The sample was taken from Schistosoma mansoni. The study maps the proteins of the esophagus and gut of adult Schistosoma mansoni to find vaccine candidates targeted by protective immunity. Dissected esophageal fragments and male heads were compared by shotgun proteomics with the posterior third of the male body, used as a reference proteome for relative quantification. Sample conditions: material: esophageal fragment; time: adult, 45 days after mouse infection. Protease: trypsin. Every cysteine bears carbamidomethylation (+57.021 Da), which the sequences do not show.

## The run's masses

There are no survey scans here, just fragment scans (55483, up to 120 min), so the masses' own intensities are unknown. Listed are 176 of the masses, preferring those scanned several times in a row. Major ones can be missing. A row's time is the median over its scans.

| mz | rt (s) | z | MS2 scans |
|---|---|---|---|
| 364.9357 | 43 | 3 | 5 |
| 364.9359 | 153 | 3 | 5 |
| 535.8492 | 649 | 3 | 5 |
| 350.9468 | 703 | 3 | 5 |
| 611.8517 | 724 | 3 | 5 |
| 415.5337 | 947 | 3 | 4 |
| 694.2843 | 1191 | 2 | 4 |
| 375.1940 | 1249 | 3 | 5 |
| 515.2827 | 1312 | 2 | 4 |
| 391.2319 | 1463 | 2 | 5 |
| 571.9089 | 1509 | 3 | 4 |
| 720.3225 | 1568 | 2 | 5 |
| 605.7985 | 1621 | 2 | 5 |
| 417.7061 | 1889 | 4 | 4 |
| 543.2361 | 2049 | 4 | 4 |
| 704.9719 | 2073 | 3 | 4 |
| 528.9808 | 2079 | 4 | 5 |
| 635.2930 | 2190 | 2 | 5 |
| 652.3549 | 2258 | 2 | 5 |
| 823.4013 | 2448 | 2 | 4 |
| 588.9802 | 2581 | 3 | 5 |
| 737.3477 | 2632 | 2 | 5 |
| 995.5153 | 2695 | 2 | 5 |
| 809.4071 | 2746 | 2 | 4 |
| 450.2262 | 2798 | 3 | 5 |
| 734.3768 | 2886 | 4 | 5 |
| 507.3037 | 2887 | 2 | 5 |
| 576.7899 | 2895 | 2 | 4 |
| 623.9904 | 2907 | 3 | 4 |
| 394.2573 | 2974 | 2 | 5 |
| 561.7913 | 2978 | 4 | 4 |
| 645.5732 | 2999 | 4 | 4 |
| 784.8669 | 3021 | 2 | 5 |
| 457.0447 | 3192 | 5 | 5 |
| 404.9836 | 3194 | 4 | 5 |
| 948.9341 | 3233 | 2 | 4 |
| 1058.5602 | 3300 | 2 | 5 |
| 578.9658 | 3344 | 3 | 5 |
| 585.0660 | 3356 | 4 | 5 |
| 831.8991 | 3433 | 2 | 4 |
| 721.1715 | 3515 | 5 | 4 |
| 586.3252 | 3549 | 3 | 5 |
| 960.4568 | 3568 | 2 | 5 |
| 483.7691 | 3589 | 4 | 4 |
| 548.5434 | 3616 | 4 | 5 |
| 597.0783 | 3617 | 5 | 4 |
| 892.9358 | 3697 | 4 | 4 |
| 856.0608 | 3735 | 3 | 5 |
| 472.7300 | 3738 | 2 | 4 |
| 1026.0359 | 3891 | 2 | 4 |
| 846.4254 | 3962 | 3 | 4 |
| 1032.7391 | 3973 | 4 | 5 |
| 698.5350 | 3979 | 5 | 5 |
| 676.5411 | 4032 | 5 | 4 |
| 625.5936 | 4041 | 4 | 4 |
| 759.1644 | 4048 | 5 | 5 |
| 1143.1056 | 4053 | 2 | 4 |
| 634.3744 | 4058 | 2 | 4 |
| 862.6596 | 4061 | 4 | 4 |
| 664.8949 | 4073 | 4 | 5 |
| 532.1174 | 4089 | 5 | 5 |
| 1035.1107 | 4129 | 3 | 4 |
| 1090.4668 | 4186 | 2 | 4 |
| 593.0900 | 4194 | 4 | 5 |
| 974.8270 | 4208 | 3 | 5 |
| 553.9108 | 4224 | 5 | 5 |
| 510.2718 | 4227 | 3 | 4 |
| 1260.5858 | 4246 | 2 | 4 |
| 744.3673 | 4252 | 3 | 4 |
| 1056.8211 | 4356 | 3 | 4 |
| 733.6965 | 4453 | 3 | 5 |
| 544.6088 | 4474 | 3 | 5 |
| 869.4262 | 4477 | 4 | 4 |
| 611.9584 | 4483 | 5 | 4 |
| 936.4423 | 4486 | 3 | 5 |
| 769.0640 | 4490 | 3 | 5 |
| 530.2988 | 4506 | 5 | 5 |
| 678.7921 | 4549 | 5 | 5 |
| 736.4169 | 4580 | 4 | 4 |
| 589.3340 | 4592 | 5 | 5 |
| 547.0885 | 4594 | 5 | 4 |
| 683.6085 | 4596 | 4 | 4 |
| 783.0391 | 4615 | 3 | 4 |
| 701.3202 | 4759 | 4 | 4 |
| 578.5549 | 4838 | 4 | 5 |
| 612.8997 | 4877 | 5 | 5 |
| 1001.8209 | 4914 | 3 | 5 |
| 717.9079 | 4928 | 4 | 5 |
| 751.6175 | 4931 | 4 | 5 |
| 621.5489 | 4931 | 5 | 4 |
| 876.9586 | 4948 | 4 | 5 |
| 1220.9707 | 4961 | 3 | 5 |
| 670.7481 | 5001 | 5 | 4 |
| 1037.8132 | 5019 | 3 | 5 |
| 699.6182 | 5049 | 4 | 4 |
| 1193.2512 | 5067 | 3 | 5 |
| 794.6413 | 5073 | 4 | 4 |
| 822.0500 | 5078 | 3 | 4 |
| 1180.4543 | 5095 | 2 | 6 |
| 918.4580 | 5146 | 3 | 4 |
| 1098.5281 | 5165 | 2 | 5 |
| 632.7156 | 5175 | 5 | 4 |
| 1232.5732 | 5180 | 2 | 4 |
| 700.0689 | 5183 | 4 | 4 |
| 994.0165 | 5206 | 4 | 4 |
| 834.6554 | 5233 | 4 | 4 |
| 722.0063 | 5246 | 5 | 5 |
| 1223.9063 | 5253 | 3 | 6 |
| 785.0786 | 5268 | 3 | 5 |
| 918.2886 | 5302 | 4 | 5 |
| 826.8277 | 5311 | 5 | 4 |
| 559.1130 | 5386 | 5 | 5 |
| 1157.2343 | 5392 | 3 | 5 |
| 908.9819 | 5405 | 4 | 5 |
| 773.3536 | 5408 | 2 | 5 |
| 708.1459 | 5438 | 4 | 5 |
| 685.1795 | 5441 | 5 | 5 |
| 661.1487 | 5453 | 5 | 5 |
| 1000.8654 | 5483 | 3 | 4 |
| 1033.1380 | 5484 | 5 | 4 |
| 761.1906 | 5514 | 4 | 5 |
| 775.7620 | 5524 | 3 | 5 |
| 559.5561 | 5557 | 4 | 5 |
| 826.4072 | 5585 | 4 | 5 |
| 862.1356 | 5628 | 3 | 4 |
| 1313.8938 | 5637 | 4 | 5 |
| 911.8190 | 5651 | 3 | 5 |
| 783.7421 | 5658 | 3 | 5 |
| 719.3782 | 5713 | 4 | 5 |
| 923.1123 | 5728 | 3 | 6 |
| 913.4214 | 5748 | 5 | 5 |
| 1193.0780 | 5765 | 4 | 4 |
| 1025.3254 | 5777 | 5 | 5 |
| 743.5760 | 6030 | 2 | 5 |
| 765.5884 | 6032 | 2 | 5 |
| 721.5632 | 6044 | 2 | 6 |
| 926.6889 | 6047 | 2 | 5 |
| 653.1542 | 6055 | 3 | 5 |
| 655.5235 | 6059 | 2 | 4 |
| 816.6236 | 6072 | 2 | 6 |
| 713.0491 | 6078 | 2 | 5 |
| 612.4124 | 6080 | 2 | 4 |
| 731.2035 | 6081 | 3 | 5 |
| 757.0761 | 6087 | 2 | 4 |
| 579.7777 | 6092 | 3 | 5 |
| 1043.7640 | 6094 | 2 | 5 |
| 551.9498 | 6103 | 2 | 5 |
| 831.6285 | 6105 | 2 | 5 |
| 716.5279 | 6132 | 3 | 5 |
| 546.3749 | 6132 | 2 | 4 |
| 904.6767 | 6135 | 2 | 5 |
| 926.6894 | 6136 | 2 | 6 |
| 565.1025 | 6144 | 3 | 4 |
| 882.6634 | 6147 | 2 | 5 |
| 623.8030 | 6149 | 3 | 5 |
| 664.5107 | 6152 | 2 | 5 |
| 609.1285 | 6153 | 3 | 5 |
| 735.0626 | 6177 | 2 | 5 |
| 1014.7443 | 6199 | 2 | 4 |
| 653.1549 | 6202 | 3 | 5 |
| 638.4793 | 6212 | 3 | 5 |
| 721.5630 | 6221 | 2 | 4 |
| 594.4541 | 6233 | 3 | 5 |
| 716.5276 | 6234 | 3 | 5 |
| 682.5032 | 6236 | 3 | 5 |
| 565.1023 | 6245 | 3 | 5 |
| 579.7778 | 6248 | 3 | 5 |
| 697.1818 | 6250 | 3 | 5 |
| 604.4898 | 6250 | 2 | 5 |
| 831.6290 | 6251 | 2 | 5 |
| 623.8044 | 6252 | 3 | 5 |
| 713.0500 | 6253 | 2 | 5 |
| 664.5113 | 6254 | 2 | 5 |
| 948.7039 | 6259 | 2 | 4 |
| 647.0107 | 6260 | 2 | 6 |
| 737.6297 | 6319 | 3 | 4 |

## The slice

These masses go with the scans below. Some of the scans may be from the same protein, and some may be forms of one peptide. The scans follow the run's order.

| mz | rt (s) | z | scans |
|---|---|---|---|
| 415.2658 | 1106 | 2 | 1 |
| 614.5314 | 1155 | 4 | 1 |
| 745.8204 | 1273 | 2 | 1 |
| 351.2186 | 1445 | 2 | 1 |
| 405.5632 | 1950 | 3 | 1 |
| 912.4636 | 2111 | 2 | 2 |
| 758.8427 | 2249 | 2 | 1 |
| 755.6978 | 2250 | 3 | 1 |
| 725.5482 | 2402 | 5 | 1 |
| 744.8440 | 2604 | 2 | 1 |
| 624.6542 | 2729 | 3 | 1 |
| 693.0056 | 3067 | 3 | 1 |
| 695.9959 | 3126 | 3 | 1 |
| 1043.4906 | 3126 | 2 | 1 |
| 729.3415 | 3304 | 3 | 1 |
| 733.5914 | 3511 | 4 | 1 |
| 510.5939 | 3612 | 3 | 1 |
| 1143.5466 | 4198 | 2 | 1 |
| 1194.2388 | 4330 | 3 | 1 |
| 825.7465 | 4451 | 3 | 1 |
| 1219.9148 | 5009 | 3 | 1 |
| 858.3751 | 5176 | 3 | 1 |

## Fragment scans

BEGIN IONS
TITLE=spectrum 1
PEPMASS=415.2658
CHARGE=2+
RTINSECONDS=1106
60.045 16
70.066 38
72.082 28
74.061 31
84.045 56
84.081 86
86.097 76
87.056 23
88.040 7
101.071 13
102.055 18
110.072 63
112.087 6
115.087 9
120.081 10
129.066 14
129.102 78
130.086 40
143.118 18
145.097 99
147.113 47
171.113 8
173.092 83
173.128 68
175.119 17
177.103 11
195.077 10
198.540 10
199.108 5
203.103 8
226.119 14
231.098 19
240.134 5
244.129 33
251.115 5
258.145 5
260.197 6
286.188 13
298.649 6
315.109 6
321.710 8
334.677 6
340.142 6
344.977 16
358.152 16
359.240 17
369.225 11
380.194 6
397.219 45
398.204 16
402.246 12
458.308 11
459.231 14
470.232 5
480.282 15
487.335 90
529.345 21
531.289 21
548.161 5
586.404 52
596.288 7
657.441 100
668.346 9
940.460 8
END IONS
Peak identities: Imm-V (72.082) | a1 (74.061) | Imm-K-17 (84.081) | Imm-L/I (86.097) | Imm-R-17 (112.087) | y1-18 (129.102) | y1-17 (130.086) | internal AV-28 (143.118) | a2 (145.097) | y1 (147.113) | internal AV (171.113) | b2 (173.092) | b3-18 (226.119) | b3 (244.129) | y2-17 (286.188) | y4 (487.335) | y5 (586.404) | y6 (657.441)
Best candidate: TAAVALRK - 99%
From: Oxysterol-binding protein (A0A3Q0KGG0)

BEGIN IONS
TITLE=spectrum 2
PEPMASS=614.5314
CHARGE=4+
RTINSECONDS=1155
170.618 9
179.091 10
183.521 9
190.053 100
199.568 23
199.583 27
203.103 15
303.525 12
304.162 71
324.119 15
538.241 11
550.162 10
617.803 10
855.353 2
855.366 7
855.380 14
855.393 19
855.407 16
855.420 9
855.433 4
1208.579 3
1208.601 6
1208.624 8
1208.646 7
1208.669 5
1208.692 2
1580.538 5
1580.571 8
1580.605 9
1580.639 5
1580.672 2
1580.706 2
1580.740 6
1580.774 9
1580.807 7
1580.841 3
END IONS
Peak identities: b1 (190.053) | internal TT (203.103) | y2 (304.162) | y4-18 (538.241) | y7 (855.393) | y10 (1208.646)
Best candidate: (+42.01)-M(+15.99)TEDPEDNEKPKKPTTHDER - 60%; else none of these - 40%
From: Huntingtin interacting protein-related (G4VQH5), if the peptide is right

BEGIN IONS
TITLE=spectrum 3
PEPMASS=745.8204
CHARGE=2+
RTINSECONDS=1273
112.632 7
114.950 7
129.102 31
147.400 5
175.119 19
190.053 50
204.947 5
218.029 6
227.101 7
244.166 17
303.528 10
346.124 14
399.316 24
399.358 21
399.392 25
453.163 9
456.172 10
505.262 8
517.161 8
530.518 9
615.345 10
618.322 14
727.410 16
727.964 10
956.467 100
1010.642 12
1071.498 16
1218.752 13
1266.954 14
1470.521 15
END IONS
Peak identities: y1-18 (129.102) | b1 (190.053) | b2-64 (227.101) | y2 (244.166) | internal TED (346.124) | internal PEDN (456.172) | b4-18 (517.161) | y5 (615.345) | y8 (956.467) | y9 (1071.498)
Best candidate: (+42.01)-M(+15.99)TEDPEDNEKPK - 90%
From: Huntingtin interacting protein-related (G4VQH5)

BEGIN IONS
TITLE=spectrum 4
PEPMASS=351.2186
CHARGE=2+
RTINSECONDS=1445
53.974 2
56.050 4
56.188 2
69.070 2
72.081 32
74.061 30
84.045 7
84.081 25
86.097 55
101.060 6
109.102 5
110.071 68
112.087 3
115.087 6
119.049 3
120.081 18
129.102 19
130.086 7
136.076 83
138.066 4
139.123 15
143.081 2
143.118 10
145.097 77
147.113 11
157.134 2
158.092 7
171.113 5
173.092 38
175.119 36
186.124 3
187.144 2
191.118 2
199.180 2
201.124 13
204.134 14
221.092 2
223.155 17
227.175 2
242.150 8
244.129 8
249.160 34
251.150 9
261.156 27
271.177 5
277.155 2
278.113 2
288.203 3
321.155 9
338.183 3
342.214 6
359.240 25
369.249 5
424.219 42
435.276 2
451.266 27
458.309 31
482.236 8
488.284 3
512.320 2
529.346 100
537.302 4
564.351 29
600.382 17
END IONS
Compared with scan 1, the neutral mass is about 128.09 Da lighter. Recurring here: scan 1's b2 and b3. Moved by the same mass: that scan's y4 to 359.240 (y3 here), y5 to 458.309 (y4 here), y6 to 529.346 (y5 here).
Peak identities: Imm-V (72.081) | a1 (74.061) | Imm-L/I (86.097) | Imm-R-17 (112.087) | internal AA-28 (115.087) | internal AA (143.081) | internal AV-28 (143.118) | a2 (145.097) | y1-17 (158.092) | internal AV (171.113) | b2 (173.092) | y1 (175.119) | internal AAV (242.150) | b3 (244.129) | y2-17 (271.177) | y2 (288.203) | prec-18^2 (342.214) | y3 (359.240) | y4 (458.309) | y5-17 (512.320) | y5 (529.346) | y6 (600.382)
Best candidate: TAAVALR - 99%
From: Oxysterol-binding protein (A0A3Q0KGG0)

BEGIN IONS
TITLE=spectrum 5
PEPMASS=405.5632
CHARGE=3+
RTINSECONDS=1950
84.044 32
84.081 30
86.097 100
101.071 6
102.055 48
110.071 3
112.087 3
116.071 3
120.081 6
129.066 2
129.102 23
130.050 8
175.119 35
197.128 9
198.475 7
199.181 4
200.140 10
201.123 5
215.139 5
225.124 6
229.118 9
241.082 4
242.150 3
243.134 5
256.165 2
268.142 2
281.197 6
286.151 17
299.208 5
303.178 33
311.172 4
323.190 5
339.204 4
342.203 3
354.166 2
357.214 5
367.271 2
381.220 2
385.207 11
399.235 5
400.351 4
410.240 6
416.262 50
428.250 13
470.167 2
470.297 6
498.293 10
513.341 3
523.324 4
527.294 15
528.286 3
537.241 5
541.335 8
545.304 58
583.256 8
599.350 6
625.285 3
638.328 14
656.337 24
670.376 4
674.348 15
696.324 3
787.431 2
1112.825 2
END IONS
Peak identities: Imm-E-18 (84.044) | Imm-K-17 (84.081) | Imm-L/I (86.097) | Imm-Q (101.071) | Imm-E (102.055) | Imm-R-17 (112.087) | y1 (175.119) | b2 (200.140) | internal VE-28 (201.123) | internal EL-28 (215.139) | internal EL-18 (225.124) | internal VE (229.118) | internal LQ (242.150) | internal EL (243.134) | b3-18 (281.197) | y2-17 (286.151) | b3 (299.208) | y2 (303.178) | internal KVE-18 (339.204) | internal VEL (342.203) | internal KVE (357.214) | y3-17 (399.235) | b4-18 (410.240) | y3 (416.262) | b4 (428.250) | internal KVEL (470.297) | a5 (513.341) | b5-18 (523.324) | y4-18 (527.294) | b5 (541.335) | y4 (545.304) | y5-18 (656.337) | b6 (670.376) | y5 (674.348) | y6 (787.431)
Best candidate: AKVELEELQR - 99%
From: Oxysterol-binding protein (A0A3Q0KGG0)

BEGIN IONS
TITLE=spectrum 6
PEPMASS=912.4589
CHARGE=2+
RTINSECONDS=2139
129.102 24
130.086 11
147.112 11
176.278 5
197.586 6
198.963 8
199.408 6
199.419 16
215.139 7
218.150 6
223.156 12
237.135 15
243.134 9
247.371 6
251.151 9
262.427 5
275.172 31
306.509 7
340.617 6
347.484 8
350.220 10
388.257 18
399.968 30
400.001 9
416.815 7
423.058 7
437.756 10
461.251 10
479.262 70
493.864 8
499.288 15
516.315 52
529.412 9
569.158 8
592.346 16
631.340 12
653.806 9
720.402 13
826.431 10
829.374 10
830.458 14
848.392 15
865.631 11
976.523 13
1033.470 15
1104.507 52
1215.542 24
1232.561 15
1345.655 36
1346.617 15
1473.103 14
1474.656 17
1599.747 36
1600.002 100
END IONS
Peak identities: y1-18 (129.102) | y1-17 (130.086) | y1 (147.112) | a2 (215.139) | y2 (218.150) | b2 (243.134) | y3 (275.172) | internal IVH (350.220) | y4 (388.257) | b4-18 (461.251) | b4 (479.262) | y5-17 (499.288) | y5 (516.315) | b5 (592.346) | b6 (720.402) | b8-18 (830.458) | b9 (976.523)
Best candidate: EIVHIQAGQCGNQIGAK as its M+1 isotope - 90%
From: Tubulin beta chain (A0A3Q0KDZ1)

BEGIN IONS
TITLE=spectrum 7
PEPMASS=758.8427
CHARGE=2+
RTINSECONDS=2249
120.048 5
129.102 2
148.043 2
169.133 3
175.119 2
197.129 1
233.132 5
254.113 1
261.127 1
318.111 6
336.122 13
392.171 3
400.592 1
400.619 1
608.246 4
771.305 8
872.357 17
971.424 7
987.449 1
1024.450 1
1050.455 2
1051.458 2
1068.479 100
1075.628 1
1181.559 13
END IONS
Peak identities: internal PV-28 (169.133) | y1 (175.119) | internal PV (197.129) | internal M(+15.99)L-28 (233.132) | internal M(+15.99)L (261.127) | b3-18 (318.111) | b3 (336.122) | y3 (392.171) | y5 (608.246) | y6 (771.305) | y7 (872.357) | y8 (971.424) | y9-17 (1051.458) | y9 (1068.479) | y10 (1181.559)
Best candidate: STM(+15.99)LPVTYSEGCR - 99%
From: Putative rac gtpase (G4VMJ9)

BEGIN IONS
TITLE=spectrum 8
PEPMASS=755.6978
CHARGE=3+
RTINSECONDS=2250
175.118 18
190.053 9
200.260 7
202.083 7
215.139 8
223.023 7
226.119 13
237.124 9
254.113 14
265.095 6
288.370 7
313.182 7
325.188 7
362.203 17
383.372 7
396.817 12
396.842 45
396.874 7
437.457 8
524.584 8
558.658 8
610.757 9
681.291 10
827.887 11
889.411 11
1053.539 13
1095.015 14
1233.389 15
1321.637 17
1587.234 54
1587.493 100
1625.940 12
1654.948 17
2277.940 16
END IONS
Peak identities: no assignments
Best candidate: no peptide assigned

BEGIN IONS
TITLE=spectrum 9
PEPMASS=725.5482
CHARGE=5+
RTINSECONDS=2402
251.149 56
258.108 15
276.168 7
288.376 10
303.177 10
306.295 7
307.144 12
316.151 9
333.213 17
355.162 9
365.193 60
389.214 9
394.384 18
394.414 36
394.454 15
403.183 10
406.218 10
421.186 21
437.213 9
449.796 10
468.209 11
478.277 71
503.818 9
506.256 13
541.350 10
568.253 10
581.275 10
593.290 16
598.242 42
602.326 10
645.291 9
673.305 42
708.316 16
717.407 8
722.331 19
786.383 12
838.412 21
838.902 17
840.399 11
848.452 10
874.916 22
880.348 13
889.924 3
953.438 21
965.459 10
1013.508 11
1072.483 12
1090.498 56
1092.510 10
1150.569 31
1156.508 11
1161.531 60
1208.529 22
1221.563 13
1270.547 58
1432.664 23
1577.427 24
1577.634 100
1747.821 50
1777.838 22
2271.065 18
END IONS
Peak identities: internal SLD (316.151) | y3 (333.213) | internal PQE (355.162) | b3 (365.193) | internal SSLD (403.183) | internal DIAH (437.213) | b4 (478.277) | y11^2 (581.275) | y17^3 (593.290) | internal PQEEN (598.242) | internal PHTEAH (673.305) | y15-18^2 (786.383) | y8 (838.412) | y16^2 (838.902) | y9 (953.438) | b17-18^2 (965.459) | b9 (1013.508) | y10-18 (1072.483) | y10 (1090.498) | b10 (1150.569) | y11 (1161.531) | b15 (1747.821) | y17 (1777.838)
Best candidate: VQHLPHTEAHPQEENVTSSLDIAHDTTTSDVSK - 90%
From: Oxysterol-binding protein (A0A3Q0KGG0)

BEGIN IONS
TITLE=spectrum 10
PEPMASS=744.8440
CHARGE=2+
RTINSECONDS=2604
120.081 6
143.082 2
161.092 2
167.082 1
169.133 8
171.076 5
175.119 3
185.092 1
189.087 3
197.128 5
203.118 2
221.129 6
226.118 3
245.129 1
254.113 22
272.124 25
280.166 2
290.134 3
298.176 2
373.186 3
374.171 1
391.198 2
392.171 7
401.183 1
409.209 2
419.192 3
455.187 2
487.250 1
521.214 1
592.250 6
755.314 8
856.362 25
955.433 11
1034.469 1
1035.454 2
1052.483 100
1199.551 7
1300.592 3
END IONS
Peak identities: Imm-F (120.081) | a2 (161.092) | internal PV-28 (169.133) | b2-18 (171.076) | y1 (175.119) | b2 (189.087) | internal PV (197.128) | internal FP (245.129) | b3-18 (272.124) | internal PVT-18 (280.166) | b3 (290.134) | internal PVT (298.176) | y3 (392.171) | b4-18 (419.192) | y4 (521.214) | y5 (592.250) | y6 (755.314) | y7 (856.362) | y8 (955.433) | y9-18 (1034.469) | y9-17 (1035.454) | y9 (1052.483) | y10 (1199.551) | y11 (1300.592)
Best candidate: STTFPVTYAEGCR - 99%
From: a variant or close relative of Putative rac gtpase (G4VMJ9)

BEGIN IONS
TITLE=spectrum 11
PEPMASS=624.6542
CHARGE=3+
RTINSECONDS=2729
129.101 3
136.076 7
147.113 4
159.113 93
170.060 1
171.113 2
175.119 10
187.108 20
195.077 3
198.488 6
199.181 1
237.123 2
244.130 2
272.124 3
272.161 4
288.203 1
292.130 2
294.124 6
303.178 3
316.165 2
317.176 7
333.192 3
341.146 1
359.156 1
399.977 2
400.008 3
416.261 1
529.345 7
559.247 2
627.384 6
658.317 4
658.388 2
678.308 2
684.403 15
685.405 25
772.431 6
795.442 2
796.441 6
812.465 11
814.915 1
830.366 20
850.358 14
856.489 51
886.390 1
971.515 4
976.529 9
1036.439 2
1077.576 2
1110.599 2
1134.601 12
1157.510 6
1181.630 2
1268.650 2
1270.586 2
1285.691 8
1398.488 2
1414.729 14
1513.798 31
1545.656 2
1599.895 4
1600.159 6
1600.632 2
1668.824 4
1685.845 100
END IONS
Peak identities: a2 (159.113) | y1 (175.119) | b2 (187.108) | b3 (244.130) | internal VGD (272.124) | y2 (303.178) | b4-18 (341.146) | b4 (359.156) | y3 (416.261) | y4 (529.345) | y5 (658.388) | y14^2 (814.915) | y7 (856.489) | y8 (971.515) | y9-17 (1110.599) | y10-17 (1181.630) | y11-17 (1268.650) | y11 (1285.691) | y12 (1414.729) | y13 (1513.798) | y15-17 (1668.824) | y15 (1685.845)
Best candidate: SVGDVESARDPTELLQR - 99%
From: Oxysterol-binding protein (A0A3Q0KGG0)
Probably co-isolated: IGTYQGPELIR (2+, m/z 623.84): b2 (171.113) | b3 (272.161) | y2 (288.203) | y5 (627.384) | y6 (684.403) | y7 (812.465)

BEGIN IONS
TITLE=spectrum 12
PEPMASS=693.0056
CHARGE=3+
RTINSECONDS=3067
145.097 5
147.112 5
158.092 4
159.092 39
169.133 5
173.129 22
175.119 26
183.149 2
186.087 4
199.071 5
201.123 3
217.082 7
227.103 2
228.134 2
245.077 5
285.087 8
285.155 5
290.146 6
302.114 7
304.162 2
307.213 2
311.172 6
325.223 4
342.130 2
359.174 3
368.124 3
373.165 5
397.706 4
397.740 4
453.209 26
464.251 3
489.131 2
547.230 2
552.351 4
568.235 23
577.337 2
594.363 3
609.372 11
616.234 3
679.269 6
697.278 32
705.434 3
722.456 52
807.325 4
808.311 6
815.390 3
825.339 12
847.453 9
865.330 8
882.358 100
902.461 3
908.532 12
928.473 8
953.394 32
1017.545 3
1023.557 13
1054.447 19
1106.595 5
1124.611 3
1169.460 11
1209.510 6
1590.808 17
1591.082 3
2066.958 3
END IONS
Peak identities: y1-17 (158.092) | Imm-W (159.092) | y1 (175.119) | internal GQ (186.087) | internal DT-18 (199.071) | internal DT (217.082) | internal NL (228.134) | internal ED (245.077) | internal NLG (285.155) | y2 (290.146) | internal WD (302.114) | b3-18 (307.213) | internal PVN (311.172) | b3 (325.223) | y3 (453.209) | b5 (552.351) | y4 (568.235) | internal PVNLGL (594.363) | b6 (609.372) | y5-18 (679.269) | y5 (697.278) | b7-17 (705.434) | b7 (722.456) | y6-18 (807.325) | y6-17 (808.311) | y6 (825.339) | y7-17 (865.330) | y7 (882.358) | b8 (908.532) | y8 (953.394) | b9 (1023.557) | y9 (1054.447) | b10-18 (1106.595) | b10 (1124.611) | y10 (1169.460)
Best candidate: KPVNLGLWDTAGQEDYDR - 99%
From: Putative rac gtpase (G4VMJ9)

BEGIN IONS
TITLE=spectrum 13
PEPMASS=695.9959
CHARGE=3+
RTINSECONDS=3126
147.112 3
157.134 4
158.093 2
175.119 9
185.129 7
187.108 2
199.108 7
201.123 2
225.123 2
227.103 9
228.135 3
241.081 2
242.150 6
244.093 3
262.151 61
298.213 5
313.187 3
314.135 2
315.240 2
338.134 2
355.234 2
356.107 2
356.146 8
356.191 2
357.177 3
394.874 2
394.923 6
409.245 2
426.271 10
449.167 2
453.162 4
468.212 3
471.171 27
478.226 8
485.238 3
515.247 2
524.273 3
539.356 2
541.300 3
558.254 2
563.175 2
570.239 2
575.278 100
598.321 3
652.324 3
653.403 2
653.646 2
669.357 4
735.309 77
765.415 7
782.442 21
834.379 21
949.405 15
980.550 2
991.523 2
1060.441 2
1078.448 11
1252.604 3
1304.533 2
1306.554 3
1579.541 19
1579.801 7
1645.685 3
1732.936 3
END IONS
Peak identities: a2 (157.134) | y1-17 (158.093) | y1 (175.119) | b2 (185.129) | internal PT (199.108) | internal EP (227.103) | internal LN (228.135) | internal LQ (242.150) | internal NE (244.093) | y2 (262.151) | b3 (298.213) | internal ALQ (313.187) | internal PTD (314.135) | internal EPE-18 (338.134) | internal LQL (355.234) | internal EPE (356.146) | internal QLN (356.191) | internal LNE (357.177) | b4-17 (409.245) | b4 (426.271) | internal PEED (471.171) | y4 (478.226) | internal QLNE (485.238) | b5 (539.356) | y5-17 (558.254) | internal PEEDV (570.239) | y5 (575.278) | b6 (653.403) | y6 (735.309) | b7-17 (765.415) | b7 (782.442) | y7 (834.379) | y8 (949.405) | y9-18 (1060.441) | y9 (1078.448) | b11 (1252.604) | y11 (1304.533)
Best candidate: LALQLNEPEEDVCPTDSR - 99%
From: Oxysterol-binding protein (A0A3Q0KGG0)

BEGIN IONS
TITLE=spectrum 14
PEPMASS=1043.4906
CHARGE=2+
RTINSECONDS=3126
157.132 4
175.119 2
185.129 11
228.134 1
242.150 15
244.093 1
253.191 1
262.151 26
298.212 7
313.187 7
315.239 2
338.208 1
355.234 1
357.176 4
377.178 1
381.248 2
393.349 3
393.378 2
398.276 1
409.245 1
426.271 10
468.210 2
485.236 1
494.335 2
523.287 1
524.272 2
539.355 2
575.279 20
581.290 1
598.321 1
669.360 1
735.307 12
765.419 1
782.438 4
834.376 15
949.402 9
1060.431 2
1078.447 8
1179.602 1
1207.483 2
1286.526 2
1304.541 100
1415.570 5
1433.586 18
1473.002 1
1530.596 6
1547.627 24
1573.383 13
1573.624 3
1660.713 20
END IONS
Same neutral mass as scan 13, in a different charge state and at about the same time. Shared peaks include scan 13's y1, y2, y5, y6, y7, y8, y9 and y11.
Peak identities: a2 (157.132) | y1 (175.119) | b2 (185.129) | internal LN (228.134) | internal LQ (242.150) | internal NE (244.093) | y2 (262.151) | b3 (298.212) | internal ALQ (313.187) | internal LQL (355.234) | internal LNE (357.176) | y3 (377.178) | a4 (398.276) | b4-17 (409.245) | b4 (426.271) | internal QLNE (485.236) | b5 (539.355) | y5 (575.279) | y6 (735.307) | b7-17 (765.419) | b7 (782.438) | y7 (834.376) | y8 (949.402) | y9-18 (1060.431) | y9 (1078.447) | y10 (1207.483) | y11-18 (1286.526) | y11 (1304.541) | y12-18 (1415.570) | y12 (1433.586) | y13-17 (1530.596) | y13 (1547.627) | y14 (1660.713)
Best candidate: LALQLNEPEEDVCPTDSR - 99%
From: Oxysterol-binding protein (A0A3Q0KGG0)

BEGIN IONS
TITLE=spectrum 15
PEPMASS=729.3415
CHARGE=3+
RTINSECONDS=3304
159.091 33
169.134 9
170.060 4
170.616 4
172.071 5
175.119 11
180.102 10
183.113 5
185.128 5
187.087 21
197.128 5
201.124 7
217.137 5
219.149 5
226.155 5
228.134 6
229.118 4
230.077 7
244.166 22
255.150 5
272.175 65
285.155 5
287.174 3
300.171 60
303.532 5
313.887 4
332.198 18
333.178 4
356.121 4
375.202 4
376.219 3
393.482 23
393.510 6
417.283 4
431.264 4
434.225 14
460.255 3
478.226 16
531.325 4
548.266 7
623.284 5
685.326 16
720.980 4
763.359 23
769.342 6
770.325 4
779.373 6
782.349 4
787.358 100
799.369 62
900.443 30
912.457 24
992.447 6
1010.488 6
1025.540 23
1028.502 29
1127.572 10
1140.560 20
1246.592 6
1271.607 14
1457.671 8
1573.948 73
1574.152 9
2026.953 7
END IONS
Peak identities: Imm-W (159.091) | a2 (272.175) | b2 (300.171) | y3 (333.178) | y4 (434.225) | y5 (548.266) | y6 (685.326) | y7-17 (782.349) | y7 (799.369) | y8 (912.457) | y9 (1025.540) | y10 (1140.560) | y11 (1271.607) | y13 (1457.671)
Best candidate: LWIDNSGEMDIINHNTGEK - 99%
From: Oxysterol-binding protein (A0A3Q0KGG0)

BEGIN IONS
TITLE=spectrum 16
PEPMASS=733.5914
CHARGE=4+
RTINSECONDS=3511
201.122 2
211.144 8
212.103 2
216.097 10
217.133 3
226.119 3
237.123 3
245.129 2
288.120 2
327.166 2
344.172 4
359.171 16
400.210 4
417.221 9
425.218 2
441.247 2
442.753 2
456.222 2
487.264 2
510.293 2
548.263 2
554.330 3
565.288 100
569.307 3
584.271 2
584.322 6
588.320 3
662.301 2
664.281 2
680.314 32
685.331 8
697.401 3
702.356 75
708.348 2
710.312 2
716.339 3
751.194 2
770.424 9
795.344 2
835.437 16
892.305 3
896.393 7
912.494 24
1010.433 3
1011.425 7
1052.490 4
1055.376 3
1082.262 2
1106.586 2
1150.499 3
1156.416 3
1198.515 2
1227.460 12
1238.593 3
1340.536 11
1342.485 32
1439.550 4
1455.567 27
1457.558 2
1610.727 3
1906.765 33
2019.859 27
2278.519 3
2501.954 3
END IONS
Peak identities: internal PL (211.144) | internal NP (212.103) | b2 (216.097) | internal PF-28 (217.133) | internal PF (245.129) | internal GET (288.120) | b3-17 (327.166) | y2-17 (344.172) | internal PFN (359.171) | b7^2 (400.210) | b4 (441.247) | internal PFNP (456.222) | internal NKPF (487.264) | internal PLLGE (510.293) | y4-17 (548.263) | y4 (565.288) | internal PFNPL (569.307) | y9^2 (584.271) | b5 (588.320) | y5-18 (662.301) | y10^2 (664.281) | y5 (680.314) | b6-17 (685.331) | b6 (702.356) | y6 (795.344) | y7 (896.393) | b8 (912.494) | y16^2 (1010.433) | y8 (1052.490) | y9-17 (1150.499) | y11-17 (1439.550) | y15 (1906.765) | y16 (2019.859)
Best candidate: TNKPFNPLLGETYECDRTDDFGWR - 99%
From: Oxysterol-binding protein (A0A3Q0KGG0)

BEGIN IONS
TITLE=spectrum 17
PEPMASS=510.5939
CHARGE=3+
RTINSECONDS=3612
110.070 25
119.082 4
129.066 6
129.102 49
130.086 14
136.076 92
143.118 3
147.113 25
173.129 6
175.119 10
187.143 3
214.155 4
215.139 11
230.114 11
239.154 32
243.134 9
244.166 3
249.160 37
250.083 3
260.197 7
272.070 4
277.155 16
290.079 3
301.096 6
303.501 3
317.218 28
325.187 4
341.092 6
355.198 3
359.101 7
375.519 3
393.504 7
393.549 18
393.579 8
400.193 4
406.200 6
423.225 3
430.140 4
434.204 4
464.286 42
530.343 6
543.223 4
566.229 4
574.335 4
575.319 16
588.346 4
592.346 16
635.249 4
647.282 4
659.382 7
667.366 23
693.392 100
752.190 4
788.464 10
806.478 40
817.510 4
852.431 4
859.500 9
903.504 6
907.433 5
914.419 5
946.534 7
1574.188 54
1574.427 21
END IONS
Peak identities: y1-18 (129.102) | y1-17 (130.086) | Imm-Y (136.076) | y1 (147.113) | internal LT-28 (187.143) | internal LT (215.139) | internal TQ (230.114) | internal LE (243.134) | a2 (249.160) | y2 (260.197) | internal EC-18 (272.070) | b2 (277.155) | internal EC (290.079) | y3 (317.218) | b3 (406.200) | internal TQFG (434.204) | y4 (464.286) | b4 (566.229) | y5-17 (575.319) | y5 (592.346) | b5-18 (635.249) | y6 (693.392) | y7-18 (788.464) | y7 (806.478) | y8-18 (859.500) | y9-18 (946.534)
Best candidate: YLECSALTQFGLK - 99%
From: Putative rac gtpase (G4VMJ9)

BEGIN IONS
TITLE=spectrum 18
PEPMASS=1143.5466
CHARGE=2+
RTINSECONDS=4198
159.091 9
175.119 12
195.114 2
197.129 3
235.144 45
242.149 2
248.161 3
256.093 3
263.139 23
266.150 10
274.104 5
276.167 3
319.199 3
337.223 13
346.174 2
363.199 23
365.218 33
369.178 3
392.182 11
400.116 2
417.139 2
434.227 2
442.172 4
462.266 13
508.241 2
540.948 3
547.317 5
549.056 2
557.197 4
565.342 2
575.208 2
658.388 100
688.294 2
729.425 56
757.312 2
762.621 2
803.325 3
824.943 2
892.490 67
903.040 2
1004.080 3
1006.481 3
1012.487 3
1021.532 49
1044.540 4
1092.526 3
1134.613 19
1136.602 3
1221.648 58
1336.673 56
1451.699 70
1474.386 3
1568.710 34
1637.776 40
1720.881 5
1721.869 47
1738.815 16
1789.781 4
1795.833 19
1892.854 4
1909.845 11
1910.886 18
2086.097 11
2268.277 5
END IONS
Peak identities: Imm-W (159.091) | y1 (175.119) | internal PV (197.129) | a2 (235.144) | internal N(+0.98)GT-18 (256.093) | b2 (263.139) | internal N(+0.98)GT (274.104) | y2 (276.167) | y3-17 (346.174) | y3 (363.199) | internal WDD (417.139) | y4 (462.266) | y6 (658.388) | y7 (729.425) | y8 (892.490) | y18^2 (1012.487) | y9 (1021.532) | y10 (1134.613) | y11 (1221.648) | y12 (1336.673) | y13 (1451.699) | y14 (1637.776) | y15 (1738.815) | y17-18 (1892.854) | y17 (1910.886)
Best candidate: YVLN(+0.98)GTWDDSLEYAPVVSTR - 90%
From: Oxysterol-binding protein (A0A3Q0KGG0)

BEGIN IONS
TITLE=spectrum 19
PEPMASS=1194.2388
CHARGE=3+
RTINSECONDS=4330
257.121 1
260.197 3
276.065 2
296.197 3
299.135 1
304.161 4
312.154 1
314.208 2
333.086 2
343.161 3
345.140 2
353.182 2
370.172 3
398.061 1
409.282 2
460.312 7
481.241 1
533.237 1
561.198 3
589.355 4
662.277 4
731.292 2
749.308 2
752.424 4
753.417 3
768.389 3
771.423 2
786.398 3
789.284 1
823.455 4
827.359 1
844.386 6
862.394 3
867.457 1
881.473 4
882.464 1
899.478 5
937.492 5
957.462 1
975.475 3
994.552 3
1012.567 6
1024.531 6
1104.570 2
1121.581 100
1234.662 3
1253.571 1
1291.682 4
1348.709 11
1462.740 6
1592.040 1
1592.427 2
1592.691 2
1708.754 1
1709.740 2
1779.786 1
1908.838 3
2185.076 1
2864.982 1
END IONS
Peak identities: y2 (260.197) | internal DC (276.065) | b3-18 (296.197) | internal PSN (299.135) | b3 (314.208) | internal CDG (333.086) | internal SEQ (345.140) | internal PSNA (370.172) | b4-18 (409.282) | y4 (460.312) | internal PSNAY (533.237) | y5 (589.355) | internal PSNAYE (662.277) | y6 (752.424) | b7-18 (753.417) | b7 (771.423) | y7 (823.455) | b8-18 (881.473) | b8-17 (882.464) | b8 (899.478) | y8 (937.492) | b9-18 (994.552) | b9 (1012.567) | y9 (1024.531) | y10-17 (1104.570) | y10 (1121.581) | y11 (1234.662) | y12 (1291.682) | y13 (1348.709) | y14 (1462.740)
Best candidate: LLSLSEQQLVDCDGLDDGCNGGLPSNAYESIIK - 90%
From: Cathepsin L (CL1, Q26534)

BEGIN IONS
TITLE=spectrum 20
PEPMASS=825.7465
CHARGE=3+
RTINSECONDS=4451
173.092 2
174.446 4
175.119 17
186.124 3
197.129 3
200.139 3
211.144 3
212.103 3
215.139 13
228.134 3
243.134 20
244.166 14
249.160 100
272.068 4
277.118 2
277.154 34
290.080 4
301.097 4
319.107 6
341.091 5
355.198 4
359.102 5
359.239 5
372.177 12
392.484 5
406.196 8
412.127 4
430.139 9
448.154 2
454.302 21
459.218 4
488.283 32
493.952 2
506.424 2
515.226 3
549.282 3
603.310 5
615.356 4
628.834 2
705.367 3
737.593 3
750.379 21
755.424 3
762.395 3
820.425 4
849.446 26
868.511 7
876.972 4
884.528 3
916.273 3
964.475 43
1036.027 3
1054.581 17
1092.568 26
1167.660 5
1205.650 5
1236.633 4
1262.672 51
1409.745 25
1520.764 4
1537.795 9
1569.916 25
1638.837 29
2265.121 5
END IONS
Against scan 17, this peptide measures about 945.46 Da heavier. Recurring here: that scan's b2 and b3. Shifted by that mass: that scan's y1 to 1092.568 (y9 here), y2 to 1205.650 (y10 here), y3 to 1262.672 (y11 here), y4 to 1409.745 (y12 here), y5 to 1537.795 (y13 here).
Peak identities: y1 (175.119) | internal LT-18 (197.129) | internal LT (215.139) | a2 (249.160) | internal EC-18 (272.068) | b2 (277.154) | internal EC (290.080) | internal CSA-18 (301.097) | internal CSA (319.107) | y3 (359.239) | b3 (406.196) | y4 (488.283) | y5 (603.310) | y12^2 (705.367) | y6 (750.379) | y7 (849.446) | y8 (964.475) | y9 (1092.568) | y10 (1205.650) | y11 (1262.672) | y12 (1409.745) | y13-17 (1520.764) | y13 (1537.795) | y14 (1638.837)
Best candidate: YLECSALTQFGLKDVFDEAIR - 99%
From: Putative rac gtpase (G4VMJ9)
Probably co-isolated: IEELLDAIDSVPLPK (2+, m/z 826.46): b2 (243.134) | y2 (244.166) | b3 (372.177) | y4 (454.302) | y8 (868.511) | y10 (1054.581) | y11 (1167.660)

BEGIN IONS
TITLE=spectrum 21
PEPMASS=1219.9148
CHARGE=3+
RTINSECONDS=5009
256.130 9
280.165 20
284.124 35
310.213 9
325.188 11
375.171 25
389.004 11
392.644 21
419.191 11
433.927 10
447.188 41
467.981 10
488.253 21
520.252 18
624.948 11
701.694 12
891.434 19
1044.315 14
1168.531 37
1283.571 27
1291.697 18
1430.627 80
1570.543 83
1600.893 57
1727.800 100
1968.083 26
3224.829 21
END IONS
Peak identities: internal PGE (284.124) | b3 (375.171) | internal PGEY (447.188) | b4 (488.253) | y4 (520.252) | y8 (891.434) | y10 (1168.531) | y11 (1283.571) | y12 (1430.627) | y15 (1727.800)
Best candidate: TCLLISYTTNAFPGEYVPTVFDNYSANVMVDR - 90%
From: Putative rac gtpase (G4VMJ9)

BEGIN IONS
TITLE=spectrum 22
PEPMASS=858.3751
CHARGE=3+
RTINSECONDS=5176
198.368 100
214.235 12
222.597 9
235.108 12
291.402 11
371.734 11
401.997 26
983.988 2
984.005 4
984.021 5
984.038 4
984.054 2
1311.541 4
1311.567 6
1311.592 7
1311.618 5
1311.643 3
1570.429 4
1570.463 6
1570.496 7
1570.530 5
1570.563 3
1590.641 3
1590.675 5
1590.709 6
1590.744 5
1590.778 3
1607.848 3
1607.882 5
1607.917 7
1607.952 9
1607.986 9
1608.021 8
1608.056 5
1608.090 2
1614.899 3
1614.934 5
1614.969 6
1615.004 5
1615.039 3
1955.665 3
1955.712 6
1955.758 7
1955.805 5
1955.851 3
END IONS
Peak identities: no assignments
Best candidate: no confident match

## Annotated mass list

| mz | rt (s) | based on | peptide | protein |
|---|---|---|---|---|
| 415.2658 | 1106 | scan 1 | TAAVALRK | Oxysterol-binding protein (A0A3Q0KGG0) |
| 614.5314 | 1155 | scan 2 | (+42.01)-M(+15.99)TEDPEDNEKPKKPTTHDER (uncertain) | Huntingtin interacting protein-related (G4VQH5), if the peptide is right |
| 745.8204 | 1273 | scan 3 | (+42.01)-M(+15.99)TEDPEDNEKPK | Huntingtin interacting protein-related (G4VQH5) |
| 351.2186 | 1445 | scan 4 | TAAVALR | Oxysterol-binding protein (A0A3Q0KGG0) |
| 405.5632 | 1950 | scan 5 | AKVELEELQR | Oxysterol-binding protein (A0A3Q0KGG0) |
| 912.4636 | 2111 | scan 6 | EIVHIQAGQCGNQIGAK as its M+1 isotope | Tubulin beta chain (A0A3Q0KDZ1) |
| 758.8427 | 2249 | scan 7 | STM(+15.99)LPVTYSEGCR | Putative rac gtpase (G4VMJ9) |
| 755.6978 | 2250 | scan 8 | unknown | - |
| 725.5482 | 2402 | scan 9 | VQHLPHTEAHPQEENVTSSLDIAHDTTTSDVSK | Oxysterol-binding protein (A0A3Q0KGG0) |
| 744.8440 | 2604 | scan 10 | STTFPVTYAEGCR | a variant or close relative of Putative rac gtpase (G4VMJ9) |
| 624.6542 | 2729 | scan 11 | SVGDVESARDPTELLQR | Oxysterol-binding protein (A0A3Q0KGG0) |
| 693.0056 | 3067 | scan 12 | KPVNLGLWDTAGQEDYDR | Putative rac gtpase (G4VMJ9) |
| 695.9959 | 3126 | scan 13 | LALQLNEPEEDVCPTDSR | Oxysterol-binding protein (A0A3Q0KGG0) |
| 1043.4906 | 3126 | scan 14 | LALQLNEPEEDVCPTDSR | Oxysterol-binding protein (A0A3Q0KGG0) |
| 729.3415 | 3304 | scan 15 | LWIDNSGEMDIINHNTGEK | Oxysterol-binding protein (A0A3Q0KGG0) |
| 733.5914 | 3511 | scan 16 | TNKPFNPLLGETYECDRTDDFGWR | Oxysterol-binding protein (A0A3Q0KGG0) |
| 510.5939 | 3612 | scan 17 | YLECSALTQFGLK | Putative rac gtpase (G4VMJ9) |
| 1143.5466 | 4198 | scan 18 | YVLN(+0.98)GTWDDSLEYAPVVSTR | Oxysterol-binding protein (A0A3Q0KGG0) |
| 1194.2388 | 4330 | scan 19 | LLSLSEQQLVDCDGLDDGCNGGLPSNAYESIIK | CL1 |
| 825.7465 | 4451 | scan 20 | YLECSALTQFGLKDVFDEAIR | Putative rac gtpase (G4VMJ9) |
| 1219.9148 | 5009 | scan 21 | TCLLISYTTNAFPGEYVPTVFDNYSANVMVDR | Putative rac gtpase (G4VMJ9) |
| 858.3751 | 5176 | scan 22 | unknown | - |

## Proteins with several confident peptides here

- Scans 1, 4, 5, 9, 11, 13, 14, 15, 16 and 18: 9 peptides of Oxysterol-binding protein (A0A3Q0KGG0). These scans cover residues 100-107, 170-186, 291-323, 617-640, 715-733, 765-784, 820-837 and 856-865 of its 962 residues.
- Scans 7, 10, 12, 17, 20 and 21: 6 peptides of Putative rac gtpase (G4VMJ9) or of its close relatives.